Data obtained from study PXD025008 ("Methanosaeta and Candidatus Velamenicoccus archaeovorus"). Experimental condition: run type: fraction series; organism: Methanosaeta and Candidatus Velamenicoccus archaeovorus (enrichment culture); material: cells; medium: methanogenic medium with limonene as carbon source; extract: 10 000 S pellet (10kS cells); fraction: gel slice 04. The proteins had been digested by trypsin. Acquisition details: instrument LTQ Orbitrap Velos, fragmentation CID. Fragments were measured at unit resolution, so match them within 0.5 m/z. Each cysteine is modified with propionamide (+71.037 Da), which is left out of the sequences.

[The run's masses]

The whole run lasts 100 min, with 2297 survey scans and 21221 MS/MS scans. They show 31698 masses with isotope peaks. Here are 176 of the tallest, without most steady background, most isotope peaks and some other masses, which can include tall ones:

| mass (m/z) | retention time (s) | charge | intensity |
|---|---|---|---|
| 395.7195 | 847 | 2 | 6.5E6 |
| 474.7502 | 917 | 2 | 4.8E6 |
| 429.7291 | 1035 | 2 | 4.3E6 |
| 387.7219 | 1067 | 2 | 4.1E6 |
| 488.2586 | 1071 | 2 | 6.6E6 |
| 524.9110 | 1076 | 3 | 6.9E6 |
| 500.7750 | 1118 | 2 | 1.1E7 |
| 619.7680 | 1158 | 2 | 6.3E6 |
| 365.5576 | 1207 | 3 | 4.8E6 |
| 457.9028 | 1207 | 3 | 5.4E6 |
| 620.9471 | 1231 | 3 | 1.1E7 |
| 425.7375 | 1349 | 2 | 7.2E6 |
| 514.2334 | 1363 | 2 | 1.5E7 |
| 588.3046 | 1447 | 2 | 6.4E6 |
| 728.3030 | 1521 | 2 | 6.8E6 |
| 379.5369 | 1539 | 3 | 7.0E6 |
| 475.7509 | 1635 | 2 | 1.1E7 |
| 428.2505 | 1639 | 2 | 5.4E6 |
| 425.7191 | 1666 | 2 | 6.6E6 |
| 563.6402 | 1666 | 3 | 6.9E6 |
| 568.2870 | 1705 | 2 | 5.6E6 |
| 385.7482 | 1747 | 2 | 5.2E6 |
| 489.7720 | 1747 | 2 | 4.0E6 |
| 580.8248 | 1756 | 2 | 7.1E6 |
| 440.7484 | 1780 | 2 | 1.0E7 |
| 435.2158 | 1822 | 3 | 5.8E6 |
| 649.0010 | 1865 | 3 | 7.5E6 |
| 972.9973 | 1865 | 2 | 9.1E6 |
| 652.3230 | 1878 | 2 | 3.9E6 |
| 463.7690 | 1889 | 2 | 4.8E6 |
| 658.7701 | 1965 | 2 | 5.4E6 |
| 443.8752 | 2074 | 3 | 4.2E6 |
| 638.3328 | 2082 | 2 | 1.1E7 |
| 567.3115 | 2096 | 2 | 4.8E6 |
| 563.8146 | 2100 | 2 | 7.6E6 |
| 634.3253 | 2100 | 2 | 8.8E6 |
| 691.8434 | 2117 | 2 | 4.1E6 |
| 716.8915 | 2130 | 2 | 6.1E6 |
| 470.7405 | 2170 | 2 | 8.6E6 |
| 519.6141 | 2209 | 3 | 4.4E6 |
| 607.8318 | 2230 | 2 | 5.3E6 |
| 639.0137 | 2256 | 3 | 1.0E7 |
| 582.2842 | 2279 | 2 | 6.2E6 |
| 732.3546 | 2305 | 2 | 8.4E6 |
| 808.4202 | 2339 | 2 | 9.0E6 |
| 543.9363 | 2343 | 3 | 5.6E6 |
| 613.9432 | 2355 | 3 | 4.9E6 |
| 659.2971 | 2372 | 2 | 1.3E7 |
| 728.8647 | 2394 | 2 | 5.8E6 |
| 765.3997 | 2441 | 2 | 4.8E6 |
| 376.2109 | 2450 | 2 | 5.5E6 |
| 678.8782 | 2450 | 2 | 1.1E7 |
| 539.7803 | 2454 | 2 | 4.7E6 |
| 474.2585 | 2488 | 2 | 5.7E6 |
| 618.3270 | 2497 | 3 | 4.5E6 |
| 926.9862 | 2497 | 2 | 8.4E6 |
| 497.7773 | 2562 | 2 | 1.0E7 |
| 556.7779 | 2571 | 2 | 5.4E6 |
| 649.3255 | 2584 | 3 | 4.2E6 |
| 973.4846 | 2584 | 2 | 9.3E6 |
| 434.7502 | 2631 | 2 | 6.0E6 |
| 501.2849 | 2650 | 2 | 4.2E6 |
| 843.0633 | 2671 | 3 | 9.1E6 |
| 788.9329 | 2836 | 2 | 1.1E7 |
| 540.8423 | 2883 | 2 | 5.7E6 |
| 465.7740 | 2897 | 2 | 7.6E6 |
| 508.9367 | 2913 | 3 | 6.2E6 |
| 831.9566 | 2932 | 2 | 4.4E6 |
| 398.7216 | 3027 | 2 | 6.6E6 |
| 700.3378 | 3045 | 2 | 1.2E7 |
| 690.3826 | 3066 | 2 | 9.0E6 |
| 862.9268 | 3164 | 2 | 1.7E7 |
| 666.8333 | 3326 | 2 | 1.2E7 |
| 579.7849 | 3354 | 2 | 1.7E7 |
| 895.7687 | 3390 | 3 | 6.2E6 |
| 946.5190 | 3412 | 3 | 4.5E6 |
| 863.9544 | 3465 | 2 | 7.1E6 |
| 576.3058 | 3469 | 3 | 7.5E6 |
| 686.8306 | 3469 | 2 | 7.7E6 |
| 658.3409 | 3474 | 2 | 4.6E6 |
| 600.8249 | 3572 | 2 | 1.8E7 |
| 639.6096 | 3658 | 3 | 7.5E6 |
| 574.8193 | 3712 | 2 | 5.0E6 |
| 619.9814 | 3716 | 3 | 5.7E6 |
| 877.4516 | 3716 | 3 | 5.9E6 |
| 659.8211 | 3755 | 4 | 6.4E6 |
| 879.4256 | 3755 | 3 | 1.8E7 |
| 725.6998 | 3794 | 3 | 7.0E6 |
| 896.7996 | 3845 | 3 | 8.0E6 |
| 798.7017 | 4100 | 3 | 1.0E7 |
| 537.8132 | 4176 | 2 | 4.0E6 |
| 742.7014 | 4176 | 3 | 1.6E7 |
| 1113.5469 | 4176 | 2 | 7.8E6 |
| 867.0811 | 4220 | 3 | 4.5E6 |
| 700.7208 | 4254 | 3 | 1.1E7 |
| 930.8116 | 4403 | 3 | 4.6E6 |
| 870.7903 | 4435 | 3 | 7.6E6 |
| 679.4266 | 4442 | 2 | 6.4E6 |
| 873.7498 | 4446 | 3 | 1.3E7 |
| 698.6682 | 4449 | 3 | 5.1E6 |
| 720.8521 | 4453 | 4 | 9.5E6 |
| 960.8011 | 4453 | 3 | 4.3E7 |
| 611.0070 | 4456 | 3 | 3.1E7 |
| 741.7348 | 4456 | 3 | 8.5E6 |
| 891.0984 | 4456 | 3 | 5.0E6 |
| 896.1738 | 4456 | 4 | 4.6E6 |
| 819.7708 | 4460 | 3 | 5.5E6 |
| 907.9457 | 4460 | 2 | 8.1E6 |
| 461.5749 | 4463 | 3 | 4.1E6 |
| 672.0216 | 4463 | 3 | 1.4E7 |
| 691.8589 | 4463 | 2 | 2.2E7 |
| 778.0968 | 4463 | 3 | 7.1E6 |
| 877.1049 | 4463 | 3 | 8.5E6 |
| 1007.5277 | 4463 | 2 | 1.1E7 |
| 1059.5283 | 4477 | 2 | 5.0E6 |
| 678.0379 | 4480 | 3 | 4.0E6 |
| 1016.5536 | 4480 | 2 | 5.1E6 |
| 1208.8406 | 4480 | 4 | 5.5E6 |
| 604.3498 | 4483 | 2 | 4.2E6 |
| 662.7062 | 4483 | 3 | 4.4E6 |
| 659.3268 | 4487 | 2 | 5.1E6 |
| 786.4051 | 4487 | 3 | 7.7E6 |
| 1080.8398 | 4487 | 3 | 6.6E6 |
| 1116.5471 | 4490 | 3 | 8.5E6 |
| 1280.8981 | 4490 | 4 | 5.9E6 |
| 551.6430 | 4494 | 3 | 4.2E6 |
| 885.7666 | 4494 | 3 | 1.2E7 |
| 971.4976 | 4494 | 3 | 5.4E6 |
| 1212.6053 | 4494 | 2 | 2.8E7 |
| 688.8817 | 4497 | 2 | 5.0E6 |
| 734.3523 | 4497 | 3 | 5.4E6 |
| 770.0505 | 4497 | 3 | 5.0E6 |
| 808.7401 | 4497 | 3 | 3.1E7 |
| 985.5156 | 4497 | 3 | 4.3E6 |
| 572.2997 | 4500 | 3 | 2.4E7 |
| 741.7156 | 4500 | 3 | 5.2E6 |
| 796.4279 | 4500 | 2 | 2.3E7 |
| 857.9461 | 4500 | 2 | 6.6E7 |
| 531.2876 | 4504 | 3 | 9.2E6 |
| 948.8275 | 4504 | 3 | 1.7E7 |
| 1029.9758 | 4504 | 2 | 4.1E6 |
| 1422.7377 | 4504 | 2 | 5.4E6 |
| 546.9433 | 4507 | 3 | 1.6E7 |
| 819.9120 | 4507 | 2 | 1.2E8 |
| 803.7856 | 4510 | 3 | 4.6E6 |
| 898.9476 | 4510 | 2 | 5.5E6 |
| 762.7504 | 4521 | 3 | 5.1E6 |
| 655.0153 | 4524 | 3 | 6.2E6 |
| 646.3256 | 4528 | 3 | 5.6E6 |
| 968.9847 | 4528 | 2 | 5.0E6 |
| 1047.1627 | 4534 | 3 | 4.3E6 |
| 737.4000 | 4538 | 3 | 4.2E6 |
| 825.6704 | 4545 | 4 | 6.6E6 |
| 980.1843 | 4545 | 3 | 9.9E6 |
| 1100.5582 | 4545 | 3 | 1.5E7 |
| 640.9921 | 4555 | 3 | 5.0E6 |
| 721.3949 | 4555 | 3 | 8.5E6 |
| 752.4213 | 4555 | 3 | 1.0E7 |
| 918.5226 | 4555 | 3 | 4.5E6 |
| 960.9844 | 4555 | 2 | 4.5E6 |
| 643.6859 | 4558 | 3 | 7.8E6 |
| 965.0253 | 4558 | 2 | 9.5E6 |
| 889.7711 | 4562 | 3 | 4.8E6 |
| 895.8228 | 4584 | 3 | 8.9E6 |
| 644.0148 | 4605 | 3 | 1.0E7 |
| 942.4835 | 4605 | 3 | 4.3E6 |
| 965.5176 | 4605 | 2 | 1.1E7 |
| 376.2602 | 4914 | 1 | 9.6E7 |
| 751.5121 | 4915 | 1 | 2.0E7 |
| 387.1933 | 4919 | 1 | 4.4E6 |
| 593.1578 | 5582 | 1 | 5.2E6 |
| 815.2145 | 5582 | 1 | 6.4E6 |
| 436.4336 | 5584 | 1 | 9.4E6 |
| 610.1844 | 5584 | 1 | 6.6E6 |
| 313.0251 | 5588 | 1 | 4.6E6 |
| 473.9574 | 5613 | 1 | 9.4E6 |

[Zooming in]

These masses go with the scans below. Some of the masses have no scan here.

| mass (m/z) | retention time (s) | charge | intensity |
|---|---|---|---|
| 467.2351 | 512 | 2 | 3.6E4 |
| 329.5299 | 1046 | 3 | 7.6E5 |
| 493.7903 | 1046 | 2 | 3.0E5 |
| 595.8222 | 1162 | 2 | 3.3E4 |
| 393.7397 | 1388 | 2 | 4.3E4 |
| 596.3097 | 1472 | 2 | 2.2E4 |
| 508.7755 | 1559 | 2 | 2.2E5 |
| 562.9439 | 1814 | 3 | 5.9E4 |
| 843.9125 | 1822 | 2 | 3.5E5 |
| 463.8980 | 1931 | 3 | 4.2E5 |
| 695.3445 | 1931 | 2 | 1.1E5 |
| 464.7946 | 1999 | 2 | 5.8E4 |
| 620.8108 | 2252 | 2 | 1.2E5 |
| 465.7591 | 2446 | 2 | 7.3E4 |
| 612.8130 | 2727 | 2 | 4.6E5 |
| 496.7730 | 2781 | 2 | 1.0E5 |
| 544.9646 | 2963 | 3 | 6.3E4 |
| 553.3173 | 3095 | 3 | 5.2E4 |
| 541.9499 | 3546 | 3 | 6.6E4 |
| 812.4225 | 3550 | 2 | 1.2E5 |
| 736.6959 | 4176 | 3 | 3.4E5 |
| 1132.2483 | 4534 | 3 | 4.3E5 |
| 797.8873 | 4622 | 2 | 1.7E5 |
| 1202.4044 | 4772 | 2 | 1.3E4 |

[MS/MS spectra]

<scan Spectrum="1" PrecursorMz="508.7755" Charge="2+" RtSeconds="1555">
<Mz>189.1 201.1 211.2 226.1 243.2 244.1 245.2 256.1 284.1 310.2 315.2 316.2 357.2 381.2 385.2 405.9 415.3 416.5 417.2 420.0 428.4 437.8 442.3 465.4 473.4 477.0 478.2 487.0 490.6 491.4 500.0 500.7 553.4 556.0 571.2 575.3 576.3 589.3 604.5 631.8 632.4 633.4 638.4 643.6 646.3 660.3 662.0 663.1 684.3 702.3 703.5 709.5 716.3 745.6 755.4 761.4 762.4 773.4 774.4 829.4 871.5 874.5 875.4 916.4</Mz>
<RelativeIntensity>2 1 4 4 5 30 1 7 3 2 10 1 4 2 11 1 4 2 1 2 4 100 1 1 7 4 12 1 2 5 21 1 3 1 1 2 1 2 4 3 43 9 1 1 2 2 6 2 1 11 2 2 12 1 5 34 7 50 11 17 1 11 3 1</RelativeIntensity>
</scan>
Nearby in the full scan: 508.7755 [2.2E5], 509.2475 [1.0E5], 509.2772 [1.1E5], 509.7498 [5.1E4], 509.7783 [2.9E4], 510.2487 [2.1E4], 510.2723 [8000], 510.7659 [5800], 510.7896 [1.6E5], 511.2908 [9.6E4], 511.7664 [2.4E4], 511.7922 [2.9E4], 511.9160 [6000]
Peak identities: y2-18 = 226.1; y2 = 244.1; b3 = 256.1; y3 = 315.2; a4 = 357.2; y7^2+ = 381.2; b4 = 385.2; y8^2+ = 437.8; y9^2+ = 473.4; parent-18^2+ = 500.0; y5 = 575.3; y6 = 632.4; y6 13C = 633.4; b7 = 702.3; b7 13C = 703.5; b8-18 = 755.4; y7 = 761.4; y7 13C = 762.4; b8 = 773.4; b8 13C = 774.4; y8 = 874.5; y8 13C = 875.4
First choice: AALEGM(ox)LAPK 0.99

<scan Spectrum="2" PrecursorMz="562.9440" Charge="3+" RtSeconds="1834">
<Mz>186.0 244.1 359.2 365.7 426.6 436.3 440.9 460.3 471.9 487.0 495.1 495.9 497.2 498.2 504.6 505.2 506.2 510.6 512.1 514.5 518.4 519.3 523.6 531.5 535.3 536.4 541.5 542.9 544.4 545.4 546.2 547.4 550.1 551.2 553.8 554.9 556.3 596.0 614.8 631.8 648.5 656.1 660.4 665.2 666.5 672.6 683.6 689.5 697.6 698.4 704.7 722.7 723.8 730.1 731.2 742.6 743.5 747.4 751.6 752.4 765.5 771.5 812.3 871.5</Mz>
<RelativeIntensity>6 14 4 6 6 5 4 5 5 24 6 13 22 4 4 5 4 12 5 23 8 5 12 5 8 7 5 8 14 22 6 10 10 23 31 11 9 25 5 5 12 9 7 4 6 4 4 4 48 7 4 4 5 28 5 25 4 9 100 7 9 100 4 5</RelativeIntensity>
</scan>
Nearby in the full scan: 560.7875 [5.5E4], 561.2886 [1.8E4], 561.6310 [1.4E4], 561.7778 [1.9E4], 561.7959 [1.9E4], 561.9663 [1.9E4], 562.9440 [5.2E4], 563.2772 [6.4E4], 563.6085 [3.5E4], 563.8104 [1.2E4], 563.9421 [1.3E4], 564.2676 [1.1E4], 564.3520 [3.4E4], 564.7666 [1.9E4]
Peak identities: b2 = 186.0; y2 = 244.1; y3 = 359.2; y4 = 460.3; y9^2+ = 495.9; b5 = 497.2; b5 13C = 498.2; b10^2+ = 514.5; y10^2+ = 545.4; y11^2+ = 596.0; b13-18^2+ = 656.1; y6 = 660.4; b7 = 697.6; y7 = 747.4; y14^2+ = 751.6; b8 = 812.3
First choice: GQPDVTVDQSVTTDPK 0.99

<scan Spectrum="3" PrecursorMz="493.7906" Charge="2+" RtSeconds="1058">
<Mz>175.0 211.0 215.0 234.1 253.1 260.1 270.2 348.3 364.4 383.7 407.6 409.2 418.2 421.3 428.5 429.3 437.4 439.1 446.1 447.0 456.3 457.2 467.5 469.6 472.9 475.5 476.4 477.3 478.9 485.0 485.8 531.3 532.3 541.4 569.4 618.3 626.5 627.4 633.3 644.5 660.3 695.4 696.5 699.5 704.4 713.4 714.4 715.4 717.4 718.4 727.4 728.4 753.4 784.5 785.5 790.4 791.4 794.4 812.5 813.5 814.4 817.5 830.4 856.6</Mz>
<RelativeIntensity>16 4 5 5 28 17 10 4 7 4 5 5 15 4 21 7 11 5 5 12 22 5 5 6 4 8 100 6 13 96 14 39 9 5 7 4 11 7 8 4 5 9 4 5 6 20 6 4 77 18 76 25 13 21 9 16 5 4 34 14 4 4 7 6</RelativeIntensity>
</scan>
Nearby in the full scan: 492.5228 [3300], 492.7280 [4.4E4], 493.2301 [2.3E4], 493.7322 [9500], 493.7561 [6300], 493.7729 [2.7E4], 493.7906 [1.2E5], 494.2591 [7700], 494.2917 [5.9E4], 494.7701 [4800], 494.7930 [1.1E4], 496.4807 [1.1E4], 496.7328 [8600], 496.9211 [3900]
Peak identities: y1 = 175.0; b2-17 = 253.1; b2 = 270.2; y4 = 418.2; y8^2+ = 437.4; b4 = 456.3; b4 13C = 457.2; parent-18^2+ = 485.0; y5 = 531.3; y5 13C = 532.3; a5 = 541.4; b5 = 569.4; b6 = 626.5; y6 = 660.3; b7-18 = 695.4; y7-18 = 699.5; b7 = 713.4; b7 13C = 714.4; y7 = 717.4; y7 13C = 718.4; a8 = 784.5; b8-18 = 794.4; b8 = 812.5; b8 13C = 813.5; y8-17 = 856.6
First choice: LRGELGSVR 0.99

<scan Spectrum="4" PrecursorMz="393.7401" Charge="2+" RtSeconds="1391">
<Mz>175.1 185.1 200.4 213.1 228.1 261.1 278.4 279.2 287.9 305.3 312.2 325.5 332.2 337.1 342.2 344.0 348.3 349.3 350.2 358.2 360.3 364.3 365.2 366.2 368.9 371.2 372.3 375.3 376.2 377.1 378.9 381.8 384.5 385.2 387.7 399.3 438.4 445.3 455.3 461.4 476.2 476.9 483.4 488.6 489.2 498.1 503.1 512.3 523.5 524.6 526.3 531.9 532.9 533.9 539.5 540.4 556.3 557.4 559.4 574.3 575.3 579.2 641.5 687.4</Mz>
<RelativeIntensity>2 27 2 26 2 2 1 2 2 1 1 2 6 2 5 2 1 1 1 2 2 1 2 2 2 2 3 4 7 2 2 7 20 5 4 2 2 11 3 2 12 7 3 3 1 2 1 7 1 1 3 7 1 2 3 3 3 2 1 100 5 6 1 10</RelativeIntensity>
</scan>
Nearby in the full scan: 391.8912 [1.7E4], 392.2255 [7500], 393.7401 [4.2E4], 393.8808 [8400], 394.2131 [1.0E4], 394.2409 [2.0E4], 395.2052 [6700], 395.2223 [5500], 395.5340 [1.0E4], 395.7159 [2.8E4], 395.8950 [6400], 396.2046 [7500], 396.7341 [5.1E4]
Peak identities: a2 = 185.1; b2 = 213.1; y2 = 261.1; y3 = 332.2; b3 = 342.2; parent-18^2+ = 384.5; y4 = 445.3; b4 = 455.3; b5 = 526.3; y5-18 = 556.3; y5 = 574.3; y5 13C = 575.3; y6 = 687.4
First choice: VLELANK 0.80; else IVELAGGK 0.10; else something else 0.10
The fragments do not clearly separate these candidates.

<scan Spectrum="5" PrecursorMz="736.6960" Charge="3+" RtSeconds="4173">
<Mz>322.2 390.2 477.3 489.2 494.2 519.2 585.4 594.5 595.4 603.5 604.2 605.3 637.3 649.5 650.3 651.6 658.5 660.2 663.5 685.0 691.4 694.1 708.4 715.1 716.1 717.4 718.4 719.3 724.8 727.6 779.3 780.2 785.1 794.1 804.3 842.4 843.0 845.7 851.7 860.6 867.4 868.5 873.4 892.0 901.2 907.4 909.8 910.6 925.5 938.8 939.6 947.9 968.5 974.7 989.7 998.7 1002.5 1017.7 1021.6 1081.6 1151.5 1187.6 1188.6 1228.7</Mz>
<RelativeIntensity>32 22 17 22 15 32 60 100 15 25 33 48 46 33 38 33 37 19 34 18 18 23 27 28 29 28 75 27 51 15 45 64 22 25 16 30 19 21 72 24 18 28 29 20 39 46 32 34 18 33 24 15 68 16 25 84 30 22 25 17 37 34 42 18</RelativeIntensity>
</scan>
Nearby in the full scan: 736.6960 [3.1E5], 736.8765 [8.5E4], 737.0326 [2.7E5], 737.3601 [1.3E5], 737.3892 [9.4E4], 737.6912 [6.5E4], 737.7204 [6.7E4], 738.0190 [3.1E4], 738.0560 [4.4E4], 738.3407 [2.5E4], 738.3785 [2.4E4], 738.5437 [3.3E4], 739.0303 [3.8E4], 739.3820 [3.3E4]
Peak identities: y3 = 390.2; y4 = 519.2; y13^3+ = 585.4; y9^2+ = 604.2; y5 = 650.3; b6-18 = 708.4; y6 = 779.3; b12^2+ = 780.2; b13^2+ = 845.7; b7 = 873.4; y7 = 907.4; b14^2+ = 909.8; y15^2+ = 998.7; b8 = 1002.5; b16^2+ = 1017.7; b9 = 1188.6
First choice: VLEIDRFEWLQEMESQR 0.99

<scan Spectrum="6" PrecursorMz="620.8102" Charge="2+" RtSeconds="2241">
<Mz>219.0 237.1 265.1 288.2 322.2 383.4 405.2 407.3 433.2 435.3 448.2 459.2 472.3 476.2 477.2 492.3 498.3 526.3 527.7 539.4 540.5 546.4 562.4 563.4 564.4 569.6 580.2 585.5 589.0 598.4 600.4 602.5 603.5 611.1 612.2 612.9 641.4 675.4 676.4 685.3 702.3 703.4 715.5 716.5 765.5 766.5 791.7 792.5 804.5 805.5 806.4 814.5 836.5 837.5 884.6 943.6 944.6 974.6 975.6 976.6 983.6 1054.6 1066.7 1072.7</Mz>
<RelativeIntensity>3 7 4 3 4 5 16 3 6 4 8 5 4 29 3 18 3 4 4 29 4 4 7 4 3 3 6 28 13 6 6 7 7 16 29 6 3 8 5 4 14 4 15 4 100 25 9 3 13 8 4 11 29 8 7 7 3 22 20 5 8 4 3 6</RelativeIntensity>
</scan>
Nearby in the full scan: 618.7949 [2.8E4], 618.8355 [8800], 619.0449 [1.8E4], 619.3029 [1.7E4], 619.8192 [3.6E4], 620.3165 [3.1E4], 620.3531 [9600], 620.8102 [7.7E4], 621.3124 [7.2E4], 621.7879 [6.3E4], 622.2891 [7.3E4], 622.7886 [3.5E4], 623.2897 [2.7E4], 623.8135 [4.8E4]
Peak identities: y2 = 288.2; y7^2+ = 383.4; b3 = 405.2; a4 = 448.2; b4 = 476.2; b4 13C = 477.2; y9^2+ = 492.3; y5 = 539.4; y5 13C = 540.5; b6 = 702.3; b6 13C = 703.4; y7 = 765.5; y7 13C = 766.5; y8 = 836.5; y8 13C = 837.5; y9 = 983.6; y10 = 1054.6; b10 = 1066.7
First choice: WAM(ox)APEPPGIR 0.99

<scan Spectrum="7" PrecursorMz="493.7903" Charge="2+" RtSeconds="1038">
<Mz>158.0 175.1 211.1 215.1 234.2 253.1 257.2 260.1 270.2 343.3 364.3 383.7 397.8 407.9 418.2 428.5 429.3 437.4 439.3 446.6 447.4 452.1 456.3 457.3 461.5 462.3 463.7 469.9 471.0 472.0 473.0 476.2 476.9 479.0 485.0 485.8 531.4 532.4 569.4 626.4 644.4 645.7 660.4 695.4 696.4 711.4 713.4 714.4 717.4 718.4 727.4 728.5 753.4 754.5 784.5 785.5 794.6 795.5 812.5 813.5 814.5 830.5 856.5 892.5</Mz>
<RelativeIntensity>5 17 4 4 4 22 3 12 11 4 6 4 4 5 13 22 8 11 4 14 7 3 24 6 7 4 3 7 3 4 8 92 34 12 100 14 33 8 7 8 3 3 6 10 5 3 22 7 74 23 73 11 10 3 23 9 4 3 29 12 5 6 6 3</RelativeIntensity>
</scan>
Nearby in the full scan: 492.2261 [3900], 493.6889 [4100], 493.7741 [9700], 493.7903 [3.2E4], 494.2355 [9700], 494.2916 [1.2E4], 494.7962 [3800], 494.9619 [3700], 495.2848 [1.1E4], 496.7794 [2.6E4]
The same precursor as scan 3 and at about the same time. Shared peaks include that scan's b7, b8, y1, y4, y5, y6, y7 and y8^2+.
Peak identities: y1-17 = 158.0; y1 = 175.1; b2-17 = 253.1; b2 = 270.2; y3-18 = 343.3; y4 = 418.2; y8^2+ = 437.4; b4-17 = 439.3; b4 = 456.3; b4 13C = 457.3; parent-18^2+ = 485.0; y5 = 531.4; y5 13C = 532.4; b5 = 569.4; b6 = 626.4; y6 = 660.4; b7-18 = 695.4; b7 = 713.4; b7 13C = 714.4; y7 = 717.4; y7 13C = 718.4; a8 = 784.5; b8 = 812.5; b8 13C = 813.5; y8-17 = 856.5
First choice: LRGELGSVR 0.99

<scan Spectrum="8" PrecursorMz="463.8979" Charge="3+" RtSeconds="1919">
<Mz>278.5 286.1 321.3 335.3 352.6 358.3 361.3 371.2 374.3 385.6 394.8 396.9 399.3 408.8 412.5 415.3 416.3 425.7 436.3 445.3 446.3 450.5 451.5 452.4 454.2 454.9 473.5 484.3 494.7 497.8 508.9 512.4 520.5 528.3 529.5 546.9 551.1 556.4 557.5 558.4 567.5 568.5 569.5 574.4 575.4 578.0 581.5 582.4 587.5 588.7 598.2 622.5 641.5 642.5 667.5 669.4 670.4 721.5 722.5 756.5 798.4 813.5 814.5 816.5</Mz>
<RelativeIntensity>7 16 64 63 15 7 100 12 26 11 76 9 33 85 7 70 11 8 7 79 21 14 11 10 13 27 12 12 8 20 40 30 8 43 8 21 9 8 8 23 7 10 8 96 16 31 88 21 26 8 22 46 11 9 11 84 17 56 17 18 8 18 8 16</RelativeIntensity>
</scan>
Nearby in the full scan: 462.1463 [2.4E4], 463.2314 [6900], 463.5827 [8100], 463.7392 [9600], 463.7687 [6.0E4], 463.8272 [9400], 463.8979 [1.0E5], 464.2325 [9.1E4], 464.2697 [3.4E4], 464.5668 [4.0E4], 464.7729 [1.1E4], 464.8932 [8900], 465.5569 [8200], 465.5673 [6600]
Peak identities: b5^2+ = 335.3; y6^2+ = 361.3; y3 = 374.3; y7^2+ = 396.9; b6^2+ = 408.8; y4 = 445.3; y4 13C = 446.3; b7^2+ = 473.5; b8^2+ = 508.9; b9^2+ = 558.4; y5 = 574.4; y5 13C = 575.4; b4 = 598.2; b10^2+ = 622.5; b5 = 669.4; b5 13C = 670.4; y6 = 721.5; y6 13C = 722.5; b6-18 = 798.4; b6 = 816.5
First choice: YRDYAFEAVQK 0.99

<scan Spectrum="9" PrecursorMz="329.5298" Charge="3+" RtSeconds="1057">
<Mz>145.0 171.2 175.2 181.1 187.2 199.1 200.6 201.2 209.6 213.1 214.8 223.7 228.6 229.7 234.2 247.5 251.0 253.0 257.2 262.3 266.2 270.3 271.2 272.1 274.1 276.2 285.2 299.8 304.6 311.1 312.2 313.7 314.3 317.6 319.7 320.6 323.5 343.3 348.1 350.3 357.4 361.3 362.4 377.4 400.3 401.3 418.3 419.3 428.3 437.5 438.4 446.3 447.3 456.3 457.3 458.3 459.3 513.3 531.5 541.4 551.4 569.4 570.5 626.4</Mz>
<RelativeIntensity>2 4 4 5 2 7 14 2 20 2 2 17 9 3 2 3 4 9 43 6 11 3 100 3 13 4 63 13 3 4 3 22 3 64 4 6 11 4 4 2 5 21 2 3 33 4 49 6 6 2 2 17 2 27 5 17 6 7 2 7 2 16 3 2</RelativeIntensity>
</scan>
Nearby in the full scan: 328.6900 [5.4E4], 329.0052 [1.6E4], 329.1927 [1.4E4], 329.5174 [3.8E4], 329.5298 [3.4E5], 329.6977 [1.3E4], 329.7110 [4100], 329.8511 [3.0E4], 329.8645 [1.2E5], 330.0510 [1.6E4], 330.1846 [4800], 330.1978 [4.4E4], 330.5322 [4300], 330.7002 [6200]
Same neutral mass as scan 3, at another charge and at about the same time. Recurring here: scan 3's b2, b4, b5, b6, y1 and y4.
Peak identities: y1 = 175.2; y4^2+ = 209.6; b4^2+ = 228.6; y2-17 or y5-18^2+ = 257.2; y5^2+ = 266.2; b2 = 270.3; y2 = 274.1; b5^2+ = 285.2; b6^2+ = 313.7; parent-18^3+ = 323.5; y3-18 = 343.3; y3 = 361.3; y3 13C = 362.4; y4 = 418.3; y4 13C = 419.3; b4 = 456.3; b4 13C = 457.3; b5 = 569.4; b5 13C = 570.5; b6 = 626.4
First choice: LRGELGSVR 0.99

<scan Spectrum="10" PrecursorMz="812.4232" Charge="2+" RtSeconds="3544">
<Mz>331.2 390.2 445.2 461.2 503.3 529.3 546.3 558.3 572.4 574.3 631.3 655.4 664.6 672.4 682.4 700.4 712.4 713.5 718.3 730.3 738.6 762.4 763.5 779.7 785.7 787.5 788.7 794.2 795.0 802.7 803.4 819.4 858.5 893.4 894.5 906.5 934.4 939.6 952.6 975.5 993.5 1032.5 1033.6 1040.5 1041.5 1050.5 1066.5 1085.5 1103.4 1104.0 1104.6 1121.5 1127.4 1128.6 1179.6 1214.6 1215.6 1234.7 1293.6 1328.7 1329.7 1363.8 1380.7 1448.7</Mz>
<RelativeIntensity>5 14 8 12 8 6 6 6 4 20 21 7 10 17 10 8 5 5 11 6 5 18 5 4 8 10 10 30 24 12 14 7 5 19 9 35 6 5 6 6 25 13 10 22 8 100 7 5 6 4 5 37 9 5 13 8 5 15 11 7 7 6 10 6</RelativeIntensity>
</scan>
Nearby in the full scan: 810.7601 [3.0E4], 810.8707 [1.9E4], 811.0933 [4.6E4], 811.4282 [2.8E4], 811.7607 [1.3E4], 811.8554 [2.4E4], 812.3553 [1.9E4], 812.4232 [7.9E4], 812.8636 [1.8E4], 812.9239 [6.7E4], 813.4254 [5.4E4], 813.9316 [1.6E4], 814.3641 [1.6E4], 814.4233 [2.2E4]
Peak identities: y3 = 331.2; b3 = 390.2; y4 = 445.2; b4 = 503.3; a5 = 546.3; y5 = 558.3; b5 = 574.3; b6 = 631.3; y6-17 = 655.4; y6 = 672.4; y13^2+ = 682.4; b7-18 = 700.4; b7 = 718.3; parent-18^2+ = 803.4; y7 = 819.4; y8 = 906.5; b9-18 = 934.4; b9 = 952.6; y9-18 = 975.5; y9 = 993.5; y10-18 = 1032.5; y10-18 13C = 1033.6; y10 = 1050.5; b10 = 1066.5; y11 = 1121.5; b11 = 1179.6; y12 = 1234.7; b12 = 1293.6; b13 = 1380.7
First choice: IFELAGSSFNINSPK 0.99

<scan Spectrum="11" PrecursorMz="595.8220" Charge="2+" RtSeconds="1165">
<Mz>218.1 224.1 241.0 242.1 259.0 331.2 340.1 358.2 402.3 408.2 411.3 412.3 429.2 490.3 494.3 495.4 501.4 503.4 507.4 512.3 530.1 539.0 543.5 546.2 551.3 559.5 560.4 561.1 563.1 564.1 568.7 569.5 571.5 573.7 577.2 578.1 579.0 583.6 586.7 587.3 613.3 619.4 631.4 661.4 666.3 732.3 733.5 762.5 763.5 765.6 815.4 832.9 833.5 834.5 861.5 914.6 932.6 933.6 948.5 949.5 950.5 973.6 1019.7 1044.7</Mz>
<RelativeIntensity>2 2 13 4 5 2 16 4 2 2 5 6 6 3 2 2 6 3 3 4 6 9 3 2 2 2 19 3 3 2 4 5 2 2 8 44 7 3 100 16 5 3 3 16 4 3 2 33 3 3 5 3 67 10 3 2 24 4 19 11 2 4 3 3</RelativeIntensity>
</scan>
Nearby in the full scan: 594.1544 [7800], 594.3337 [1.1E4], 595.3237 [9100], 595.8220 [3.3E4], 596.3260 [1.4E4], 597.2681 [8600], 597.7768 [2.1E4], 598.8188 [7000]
Peak identities: y2 = 218.1; b3-18 = 241.0; b4-18 = 340.1; b4 = 358.2; y4 = 402.3; b5-18 = 411.3; b5-17 = 412.3; b5 = 429.2; y5 = 503.4; b6-18 = 512.3; y12^2+ = 539.0; y6 = 560.4; parent-18^2+ = 586.7; b7-18 = 613.3; b7 = 631.4; y7 = 661.4; y8 = 762.5; y8 13C = 763.5; y9-18 = 815.4; y9 = 833.5; y9 13C = 834.5; y10-18 = 914.6; y10 = 932.6; y10 13C = 933.6; b11 = 973.6; y11 = 1019.7; b12 = 1044.7
First choice: NGSVATTGTALAK 0.99

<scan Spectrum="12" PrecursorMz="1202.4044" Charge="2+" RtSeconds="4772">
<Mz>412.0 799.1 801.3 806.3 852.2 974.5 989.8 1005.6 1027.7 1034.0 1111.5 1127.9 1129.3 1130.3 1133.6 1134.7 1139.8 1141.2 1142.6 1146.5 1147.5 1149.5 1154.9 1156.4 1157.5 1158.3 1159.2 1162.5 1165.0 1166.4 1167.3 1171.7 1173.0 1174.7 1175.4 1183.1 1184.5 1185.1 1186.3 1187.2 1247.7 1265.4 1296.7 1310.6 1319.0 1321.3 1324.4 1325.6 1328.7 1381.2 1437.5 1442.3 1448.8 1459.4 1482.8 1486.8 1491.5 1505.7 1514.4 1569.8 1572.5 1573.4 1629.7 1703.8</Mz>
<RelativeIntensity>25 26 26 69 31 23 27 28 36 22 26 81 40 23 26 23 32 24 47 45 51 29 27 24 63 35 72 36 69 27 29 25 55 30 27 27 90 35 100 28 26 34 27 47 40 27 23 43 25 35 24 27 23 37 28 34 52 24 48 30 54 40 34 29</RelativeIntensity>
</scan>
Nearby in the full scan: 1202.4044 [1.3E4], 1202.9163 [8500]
Peak identities: no assignments
First choice: no reliable match

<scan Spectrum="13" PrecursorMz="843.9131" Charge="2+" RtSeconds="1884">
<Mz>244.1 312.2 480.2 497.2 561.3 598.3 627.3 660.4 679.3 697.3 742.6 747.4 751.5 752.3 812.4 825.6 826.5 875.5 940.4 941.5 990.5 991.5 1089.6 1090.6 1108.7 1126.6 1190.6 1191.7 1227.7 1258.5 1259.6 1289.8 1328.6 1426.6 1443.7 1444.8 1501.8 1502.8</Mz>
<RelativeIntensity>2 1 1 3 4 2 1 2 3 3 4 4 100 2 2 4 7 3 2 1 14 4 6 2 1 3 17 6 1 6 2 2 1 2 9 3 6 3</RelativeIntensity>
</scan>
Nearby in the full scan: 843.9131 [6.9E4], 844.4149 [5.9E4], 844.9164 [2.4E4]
Same neutral mass as scan 2, at another charge. Shared peaks include that scan's b5, b7, b8, y6, y7 and y14^2+.
Peak identities: b5-17 = 480.2; b5 = 497.2; y5 = 561.3; b6 = 598.3; y6 = 660.4; b7-18 = 679.3; b7 = 697.3; y14-18^2+ = 742.6; y7 = 747.4; y14^2+ = 751.5; b8 = 812.4; y8 = 875.5; b9 = 940.4; b9 13C = 941.5; y9 = 990.5; y9 13C = 991.5; y10 = 1089.6; y10 13C = 1090.6; b11 = 1126.6; y11 = 1190.6; y11 13C = 1191.7; b12 = 1227.7; y12 = 1289.8; b13 = 1328.6; b14 = 1443.7; b14 13C = 1444.8; y14 = 1501.8; y14 13C = 1502.8
First choice: GQPDVTVDQSVTTDPK 0.99

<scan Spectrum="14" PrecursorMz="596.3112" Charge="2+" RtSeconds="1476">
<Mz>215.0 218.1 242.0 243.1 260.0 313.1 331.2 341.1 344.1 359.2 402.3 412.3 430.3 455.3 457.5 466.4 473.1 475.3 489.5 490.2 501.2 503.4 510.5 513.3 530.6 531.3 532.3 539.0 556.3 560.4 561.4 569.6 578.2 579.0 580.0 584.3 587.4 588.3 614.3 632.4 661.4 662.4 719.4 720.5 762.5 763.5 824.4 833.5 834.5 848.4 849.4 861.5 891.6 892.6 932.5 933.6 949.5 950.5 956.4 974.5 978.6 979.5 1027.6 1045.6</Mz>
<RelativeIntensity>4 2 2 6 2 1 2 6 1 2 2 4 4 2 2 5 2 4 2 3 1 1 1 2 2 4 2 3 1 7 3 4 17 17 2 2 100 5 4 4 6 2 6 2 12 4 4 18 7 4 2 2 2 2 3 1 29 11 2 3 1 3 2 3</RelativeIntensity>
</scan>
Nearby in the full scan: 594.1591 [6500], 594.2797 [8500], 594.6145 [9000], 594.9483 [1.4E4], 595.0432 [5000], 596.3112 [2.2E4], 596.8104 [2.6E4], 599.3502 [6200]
Relative to scan 11, this peptide measures about 0.98 Da heavier. Recurring here: that scan's y6, y8, y9, y10 and y12^2+.
Peak identities: b3-17 = 243.1; b4 = 359.2; b5-18 = 412.3; b5 = 430.3; b6-18 = 513.3; b6 = 531.3; b6 13C = 532.3; y12^2+ = 539.0; y6 = 560.4; y6 13C = 561.4; parent-18^2+ = 587.4; b7-18 = 614.3; b7 = 632.4; y8 = 762.5; y8 13C = 763.5; y9 = 833.5; y9 13C = 834.5; y10 = 932.5; y10 13C = 933.6; b11 = 974.5; b12 = 1045.6
First choice: N(deam)GSVATTGTALAK 0.98

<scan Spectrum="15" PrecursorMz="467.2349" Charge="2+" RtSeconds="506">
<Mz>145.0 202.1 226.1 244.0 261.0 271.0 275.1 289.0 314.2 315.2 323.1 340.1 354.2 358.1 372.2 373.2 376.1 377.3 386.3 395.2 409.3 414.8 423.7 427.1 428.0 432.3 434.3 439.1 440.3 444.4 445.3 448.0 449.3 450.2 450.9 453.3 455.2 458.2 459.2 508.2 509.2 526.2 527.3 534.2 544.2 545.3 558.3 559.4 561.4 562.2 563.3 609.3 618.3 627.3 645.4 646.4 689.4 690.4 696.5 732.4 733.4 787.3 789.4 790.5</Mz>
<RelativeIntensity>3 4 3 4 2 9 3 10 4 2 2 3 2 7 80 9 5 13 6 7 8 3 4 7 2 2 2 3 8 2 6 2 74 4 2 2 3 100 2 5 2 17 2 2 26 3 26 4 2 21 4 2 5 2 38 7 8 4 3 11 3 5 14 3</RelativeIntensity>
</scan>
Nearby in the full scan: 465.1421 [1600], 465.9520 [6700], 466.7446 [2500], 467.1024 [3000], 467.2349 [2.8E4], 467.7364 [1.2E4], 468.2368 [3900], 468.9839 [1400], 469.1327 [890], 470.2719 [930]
Peak identities: b2 = 145.0; b3 = 202.1; b4-18 = 271.0; y3 = 275.1; b4 = 289.0; y4-18 = 354.2; b5-18 = 358.1; y4 = 372.2; y4 13C = 373.2; b5 = 376.1; y9^2+ = 395.2; y10^2+ = 423.7; b6-18 = 445.3; y5-18 = 453.3; parent-18^2+ = 458.2; b7-18 = 544.2; b7-18 13C = 545.3; y6 = 558.3; y6 13C = 559.4; b7 = 562.2; b7 13C = 563.3; y7-18 = 627.3; y7 = 645.4; y7 13C = 646.4; y8 = 732.4; y8 13C = 733.4; b10 = 787.3; y9 = 789.4; y9 13C = 790.5
First choice: SGGSSSVPGAK 0.99

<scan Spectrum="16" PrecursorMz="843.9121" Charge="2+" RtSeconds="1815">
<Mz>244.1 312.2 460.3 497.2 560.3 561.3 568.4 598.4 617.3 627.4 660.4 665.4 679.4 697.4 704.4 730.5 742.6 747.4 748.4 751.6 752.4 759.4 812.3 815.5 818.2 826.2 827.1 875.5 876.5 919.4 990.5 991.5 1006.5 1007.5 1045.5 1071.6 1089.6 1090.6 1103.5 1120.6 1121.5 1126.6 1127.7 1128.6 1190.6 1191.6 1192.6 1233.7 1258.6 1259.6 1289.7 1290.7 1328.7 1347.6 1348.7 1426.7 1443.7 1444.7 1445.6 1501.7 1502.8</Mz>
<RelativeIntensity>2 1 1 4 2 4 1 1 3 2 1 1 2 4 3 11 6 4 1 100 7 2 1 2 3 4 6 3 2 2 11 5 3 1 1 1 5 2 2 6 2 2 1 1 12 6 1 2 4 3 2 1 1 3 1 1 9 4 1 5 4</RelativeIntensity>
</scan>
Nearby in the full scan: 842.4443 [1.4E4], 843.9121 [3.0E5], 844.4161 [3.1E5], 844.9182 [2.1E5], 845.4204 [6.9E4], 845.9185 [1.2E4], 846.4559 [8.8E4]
The same neutral mass as scan 2, at another charge and at about the same time. Recurring here: scan 2's b5, b7, y2, y4, y7 and y14^2+.
Peak identities: y2 = 244.1; y4 = 460.3; b5 = 497.2; y5 = 561.3; b7-18 = 679.4; b7 = 697.4; y7-17 = 730.5; y7 = 747.4; y7 13C = 748.4; y14^2+ = 751.6; y8 = 875.5; y8 13C = 876.5; y9 = 990.5; y9 13C = 991.5; y10 = 1089.6; y10 13C = 1090.6; b11 = 1126.6; b11 13C = 1127.7; y11 = 1190.6; y11 13C = 1191.6; b13 = 1328.7; b14 = 1443.7; b14 13C = 1444.7; y14 = 1501.7; y14 13C = 1502.8
First choice: GQPDVTVDQSVTTDPK 0.99

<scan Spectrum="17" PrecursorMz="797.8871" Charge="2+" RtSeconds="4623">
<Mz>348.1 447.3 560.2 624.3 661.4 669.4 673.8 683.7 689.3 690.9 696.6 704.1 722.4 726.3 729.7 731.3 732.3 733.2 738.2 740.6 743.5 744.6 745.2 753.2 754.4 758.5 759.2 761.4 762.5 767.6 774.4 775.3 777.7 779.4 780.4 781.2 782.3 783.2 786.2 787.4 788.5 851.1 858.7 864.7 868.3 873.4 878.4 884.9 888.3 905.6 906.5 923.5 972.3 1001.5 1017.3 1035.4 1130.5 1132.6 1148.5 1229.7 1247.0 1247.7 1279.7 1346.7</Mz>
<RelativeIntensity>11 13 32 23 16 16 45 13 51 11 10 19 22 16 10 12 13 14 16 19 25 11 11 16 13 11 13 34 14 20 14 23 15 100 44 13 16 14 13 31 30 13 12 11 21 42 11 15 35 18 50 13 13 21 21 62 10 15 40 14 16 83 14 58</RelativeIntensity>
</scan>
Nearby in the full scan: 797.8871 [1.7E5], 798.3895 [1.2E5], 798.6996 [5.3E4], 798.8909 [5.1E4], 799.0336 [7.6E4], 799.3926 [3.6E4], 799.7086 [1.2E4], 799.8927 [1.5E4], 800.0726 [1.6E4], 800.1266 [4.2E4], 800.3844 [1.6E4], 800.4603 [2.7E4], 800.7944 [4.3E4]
Peak identities: no assignments
First choice: no reliable match

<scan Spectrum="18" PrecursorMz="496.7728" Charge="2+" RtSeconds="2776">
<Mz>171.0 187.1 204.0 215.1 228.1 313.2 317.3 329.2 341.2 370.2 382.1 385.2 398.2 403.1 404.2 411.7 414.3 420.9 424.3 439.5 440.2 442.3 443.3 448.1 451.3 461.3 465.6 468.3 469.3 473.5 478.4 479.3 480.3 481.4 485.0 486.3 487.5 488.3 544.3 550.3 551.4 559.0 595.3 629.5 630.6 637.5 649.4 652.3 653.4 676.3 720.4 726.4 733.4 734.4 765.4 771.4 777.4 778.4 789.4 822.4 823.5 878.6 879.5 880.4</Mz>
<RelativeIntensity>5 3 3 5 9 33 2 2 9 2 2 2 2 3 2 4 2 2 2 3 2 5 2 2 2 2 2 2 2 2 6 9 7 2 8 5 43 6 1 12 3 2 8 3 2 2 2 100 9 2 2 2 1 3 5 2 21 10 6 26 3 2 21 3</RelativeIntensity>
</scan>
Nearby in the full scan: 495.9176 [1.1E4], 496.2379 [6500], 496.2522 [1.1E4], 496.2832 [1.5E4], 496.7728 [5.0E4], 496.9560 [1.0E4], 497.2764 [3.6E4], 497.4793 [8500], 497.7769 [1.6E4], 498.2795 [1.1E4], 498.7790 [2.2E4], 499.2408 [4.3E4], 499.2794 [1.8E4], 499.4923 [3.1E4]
Peak identities: b2 = 171.0; y2-17 = 187.1; y2 = 204.0; b3 = 228.1; a4 = 313.2; y3 = 317.3; b4 = 341.2; a5 = 370.2; y9^2+ = 440.2; y4 = 480.3; y4 13C = 481.4; parent-18^2+ = 487.5; y5 = 595.3; y6 = 652.3; y6 13C = 653.4; y7 = 765.4; b8-18 = 771.4; b8 = 789.4; y8 = 822.4; y8 13C = 823.5; y9 = 879.5; y9 13C = 880.4
First choice: LGGIGDYLGK 0.99

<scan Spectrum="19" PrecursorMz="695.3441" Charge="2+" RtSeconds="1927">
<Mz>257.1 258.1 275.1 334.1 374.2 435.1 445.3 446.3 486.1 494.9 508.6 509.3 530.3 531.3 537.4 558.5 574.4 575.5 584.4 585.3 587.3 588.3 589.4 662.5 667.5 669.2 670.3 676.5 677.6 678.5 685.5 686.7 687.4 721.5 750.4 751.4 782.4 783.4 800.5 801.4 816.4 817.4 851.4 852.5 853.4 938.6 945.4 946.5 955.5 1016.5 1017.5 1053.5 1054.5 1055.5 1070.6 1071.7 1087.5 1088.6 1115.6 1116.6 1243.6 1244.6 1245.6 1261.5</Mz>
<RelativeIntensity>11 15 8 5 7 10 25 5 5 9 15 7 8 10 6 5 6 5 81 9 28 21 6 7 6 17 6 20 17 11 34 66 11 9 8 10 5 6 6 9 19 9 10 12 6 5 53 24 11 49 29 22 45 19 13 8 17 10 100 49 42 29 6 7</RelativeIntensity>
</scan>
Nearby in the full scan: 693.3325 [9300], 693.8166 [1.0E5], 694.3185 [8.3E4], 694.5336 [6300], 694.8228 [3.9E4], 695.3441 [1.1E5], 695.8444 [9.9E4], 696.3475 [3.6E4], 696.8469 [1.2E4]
Same neutral mass as scan 8, at another charge and at about the same time. The peaks in common include that scan's b5, b6, y3, y4, y5 and y6.
Peak identities: y2-18 = 257.1; y2-17 = 258.1; y2 = 275.1; y3 = 374.2; b3 = 435.1; y4 = 445.3; y4 13C = 446.3; y5 = 574.4; b5 = 669.2; b5 13C = 670.3; parent-18^2+ = 686.7; y6 = 721.5; b6 = 816.4; b6 13C = 817.4; y8-17 = 938.6; b7 = 945.4; b7 13C = 946.5; y8 = 955.5; b8 = 1016.5; b8 13C = 1017.5; y9-17 = 1053.5; y9 = 1070.6; y9 13C = 1071.7; a9 = 1087.5; b9 = 1115.6; b9 13C = 1116.6; b10 = 1243.6; b10 13C = 1244.6
First choice: YRDYAFEAVQK 0.99

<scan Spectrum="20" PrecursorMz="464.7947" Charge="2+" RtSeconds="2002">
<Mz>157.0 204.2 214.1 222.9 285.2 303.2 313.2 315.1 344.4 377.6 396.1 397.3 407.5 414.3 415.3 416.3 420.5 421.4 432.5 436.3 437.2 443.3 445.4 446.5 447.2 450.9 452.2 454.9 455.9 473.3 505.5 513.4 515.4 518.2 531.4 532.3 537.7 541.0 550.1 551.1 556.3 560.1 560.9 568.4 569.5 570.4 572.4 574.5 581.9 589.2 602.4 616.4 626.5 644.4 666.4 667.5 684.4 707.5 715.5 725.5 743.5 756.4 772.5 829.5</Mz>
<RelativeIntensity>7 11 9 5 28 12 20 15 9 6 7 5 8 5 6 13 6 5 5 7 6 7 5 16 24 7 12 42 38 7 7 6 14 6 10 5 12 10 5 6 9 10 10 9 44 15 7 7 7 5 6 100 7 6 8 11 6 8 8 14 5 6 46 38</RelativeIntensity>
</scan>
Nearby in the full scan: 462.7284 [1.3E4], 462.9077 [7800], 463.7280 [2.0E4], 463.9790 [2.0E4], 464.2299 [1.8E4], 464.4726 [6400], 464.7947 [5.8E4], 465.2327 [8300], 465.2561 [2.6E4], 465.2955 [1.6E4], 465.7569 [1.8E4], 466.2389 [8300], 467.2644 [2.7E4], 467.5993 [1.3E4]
Peak identities: b2 = 157.0; y2 = 204.2; b3 = 214.1; a4 or y3-18 = 285.2; y3 = 303.2; b4 = 313.2; b5 = 414.3; y9^2+ = 415.3; y4 = 416.3; b6 = 513.4; y5 = 515.4; y6 = 616.4; b7 = 626.5; b8-18 = 707.5; y7 = 715.5; b8 = 725.5; y8 = 772.5; y9 = 829.5
First choice: VGGVTVLVGK 0.99

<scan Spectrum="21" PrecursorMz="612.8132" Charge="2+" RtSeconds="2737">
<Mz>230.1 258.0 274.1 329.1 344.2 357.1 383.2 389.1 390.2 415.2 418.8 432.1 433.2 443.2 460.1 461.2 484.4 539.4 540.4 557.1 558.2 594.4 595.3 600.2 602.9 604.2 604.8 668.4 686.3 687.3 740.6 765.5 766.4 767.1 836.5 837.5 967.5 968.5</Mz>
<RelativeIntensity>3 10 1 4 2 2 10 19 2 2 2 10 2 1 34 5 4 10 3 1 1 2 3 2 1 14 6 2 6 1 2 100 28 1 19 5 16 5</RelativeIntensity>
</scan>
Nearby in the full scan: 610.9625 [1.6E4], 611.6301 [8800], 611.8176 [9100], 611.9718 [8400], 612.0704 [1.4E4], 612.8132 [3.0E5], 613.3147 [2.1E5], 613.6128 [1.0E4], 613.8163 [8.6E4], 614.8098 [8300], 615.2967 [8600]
Relative to scan 6, the neutral mass is about 15.99 Da lighter. Shared peaks include scan 6's y5, y7, y7^2+ and y8. Moved by the same mass, divided by the ion's charge: that scan's b3 to 389.1, b4 to 460.1, b6 to 686.3, y9 to 967.5, y9^2+ to 484.4.
Peak identities: a2 = 230.1; b2 = 258.0; y7^2+ = 383.2; b3 = 389.1; b3 13C = 390.2; a4 = 432.1; b4 = 460.1; b4 13C = 461.2; y9^2+ = 484.4; y5 = 539.4; y5 13C = 540.4; b6 = 686.3; b6 13C = 687.3; y7 = 765.5; y7 13C = 766.4; y8 = 836.5; y8 13C = 837.5; y9 = 967.5; y9 13C = 968.5
First choice: WAMAPEPPGIR 0.99

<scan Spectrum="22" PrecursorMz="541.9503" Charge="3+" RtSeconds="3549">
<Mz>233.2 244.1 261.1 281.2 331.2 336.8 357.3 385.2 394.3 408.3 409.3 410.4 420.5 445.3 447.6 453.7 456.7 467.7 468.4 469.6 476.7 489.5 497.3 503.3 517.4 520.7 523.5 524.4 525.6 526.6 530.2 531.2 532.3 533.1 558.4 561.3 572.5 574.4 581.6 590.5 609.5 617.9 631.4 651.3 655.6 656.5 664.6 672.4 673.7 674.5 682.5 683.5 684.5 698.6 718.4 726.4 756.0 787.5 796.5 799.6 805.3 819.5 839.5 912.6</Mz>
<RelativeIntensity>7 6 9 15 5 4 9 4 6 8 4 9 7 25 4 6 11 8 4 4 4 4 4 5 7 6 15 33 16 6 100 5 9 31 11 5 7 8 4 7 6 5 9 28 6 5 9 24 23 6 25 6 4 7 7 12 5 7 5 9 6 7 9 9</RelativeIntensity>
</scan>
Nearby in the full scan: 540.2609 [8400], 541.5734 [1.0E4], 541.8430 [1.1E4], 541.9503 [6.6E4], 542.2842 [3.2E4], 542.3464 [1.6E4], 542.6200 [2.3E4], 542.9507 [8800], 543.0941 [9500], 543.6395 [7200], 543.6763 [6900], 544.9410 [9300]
The same neutral mass as scan 10, at another charge and at about the same time. Shared peaks include scan 10's b6, b7, y3, y4, y5, y6, y7 and y13^2+.
Peak identities: a2 = 233.2; y2 = 244.1; b2 = 261.1; y3 = 331.2; y7^2+ = 410.4; y4 = 445.3; b9-18^2+ = 467.7; y9^2+ = 497.3; b4 = 503.3; y5 = 558.4; y11^2+ = 561.3; b5 = 574.4; y12^2+ = 617.9; b6 = 631.4; y6 = 672.4; y13^2+ = 682.5; b7 = 718.4; y14^2+ = 756.0; b8-18 = 787.5; y7 = 819.5
First choice: IFELAGSSFNINSPK 0.99

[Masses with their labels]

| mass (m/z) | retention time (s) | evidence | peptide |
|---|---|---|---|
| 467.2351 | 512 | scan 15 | SGGSSSVPGAK |
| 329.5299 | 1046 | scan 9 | LRGELGSVR |
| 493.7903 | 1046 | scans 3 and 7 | LRGELGSVR |
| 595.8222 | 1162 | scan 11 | NGSVATTGTALAK |
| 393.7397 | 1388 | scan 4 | VLELANK (uncertain) |
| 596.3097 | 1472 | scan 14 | N(deam)GSVATTGTALAK |
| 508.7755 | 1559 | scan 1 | AALEGM(ox)LAPK |
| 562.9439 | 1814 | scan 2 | GQPDVTVDQSVTTDPK |
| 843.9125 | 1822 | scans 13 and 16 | GQPDVTVDQSVTTDPK |
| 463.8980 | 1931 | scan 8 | YRDYAFEAVQK |
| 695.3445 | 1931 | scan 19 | YRDYAFEAVQK |
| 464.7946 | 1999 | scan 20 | VGGVTVLVGK |
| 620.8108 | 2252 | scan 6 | WAM(ox)APEPPGIR |
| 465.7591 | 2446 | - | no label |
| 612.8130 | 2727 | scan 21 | WAMAPEPPGIR |
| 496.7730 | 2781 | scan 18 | LGGIGDYLGK |
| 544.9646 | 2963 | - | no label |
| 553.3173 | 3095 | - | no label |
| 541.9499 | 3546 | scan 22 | IFELAGSSFNINSPK |
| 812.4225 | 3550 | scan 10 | IFELAGSSFNINSPK |
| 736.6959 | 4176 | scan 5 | VLEIDRFEWLQEMESQR |
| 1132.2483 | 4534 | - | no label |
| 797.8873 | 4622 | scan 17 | no label |
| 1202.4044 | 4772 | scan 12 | no label |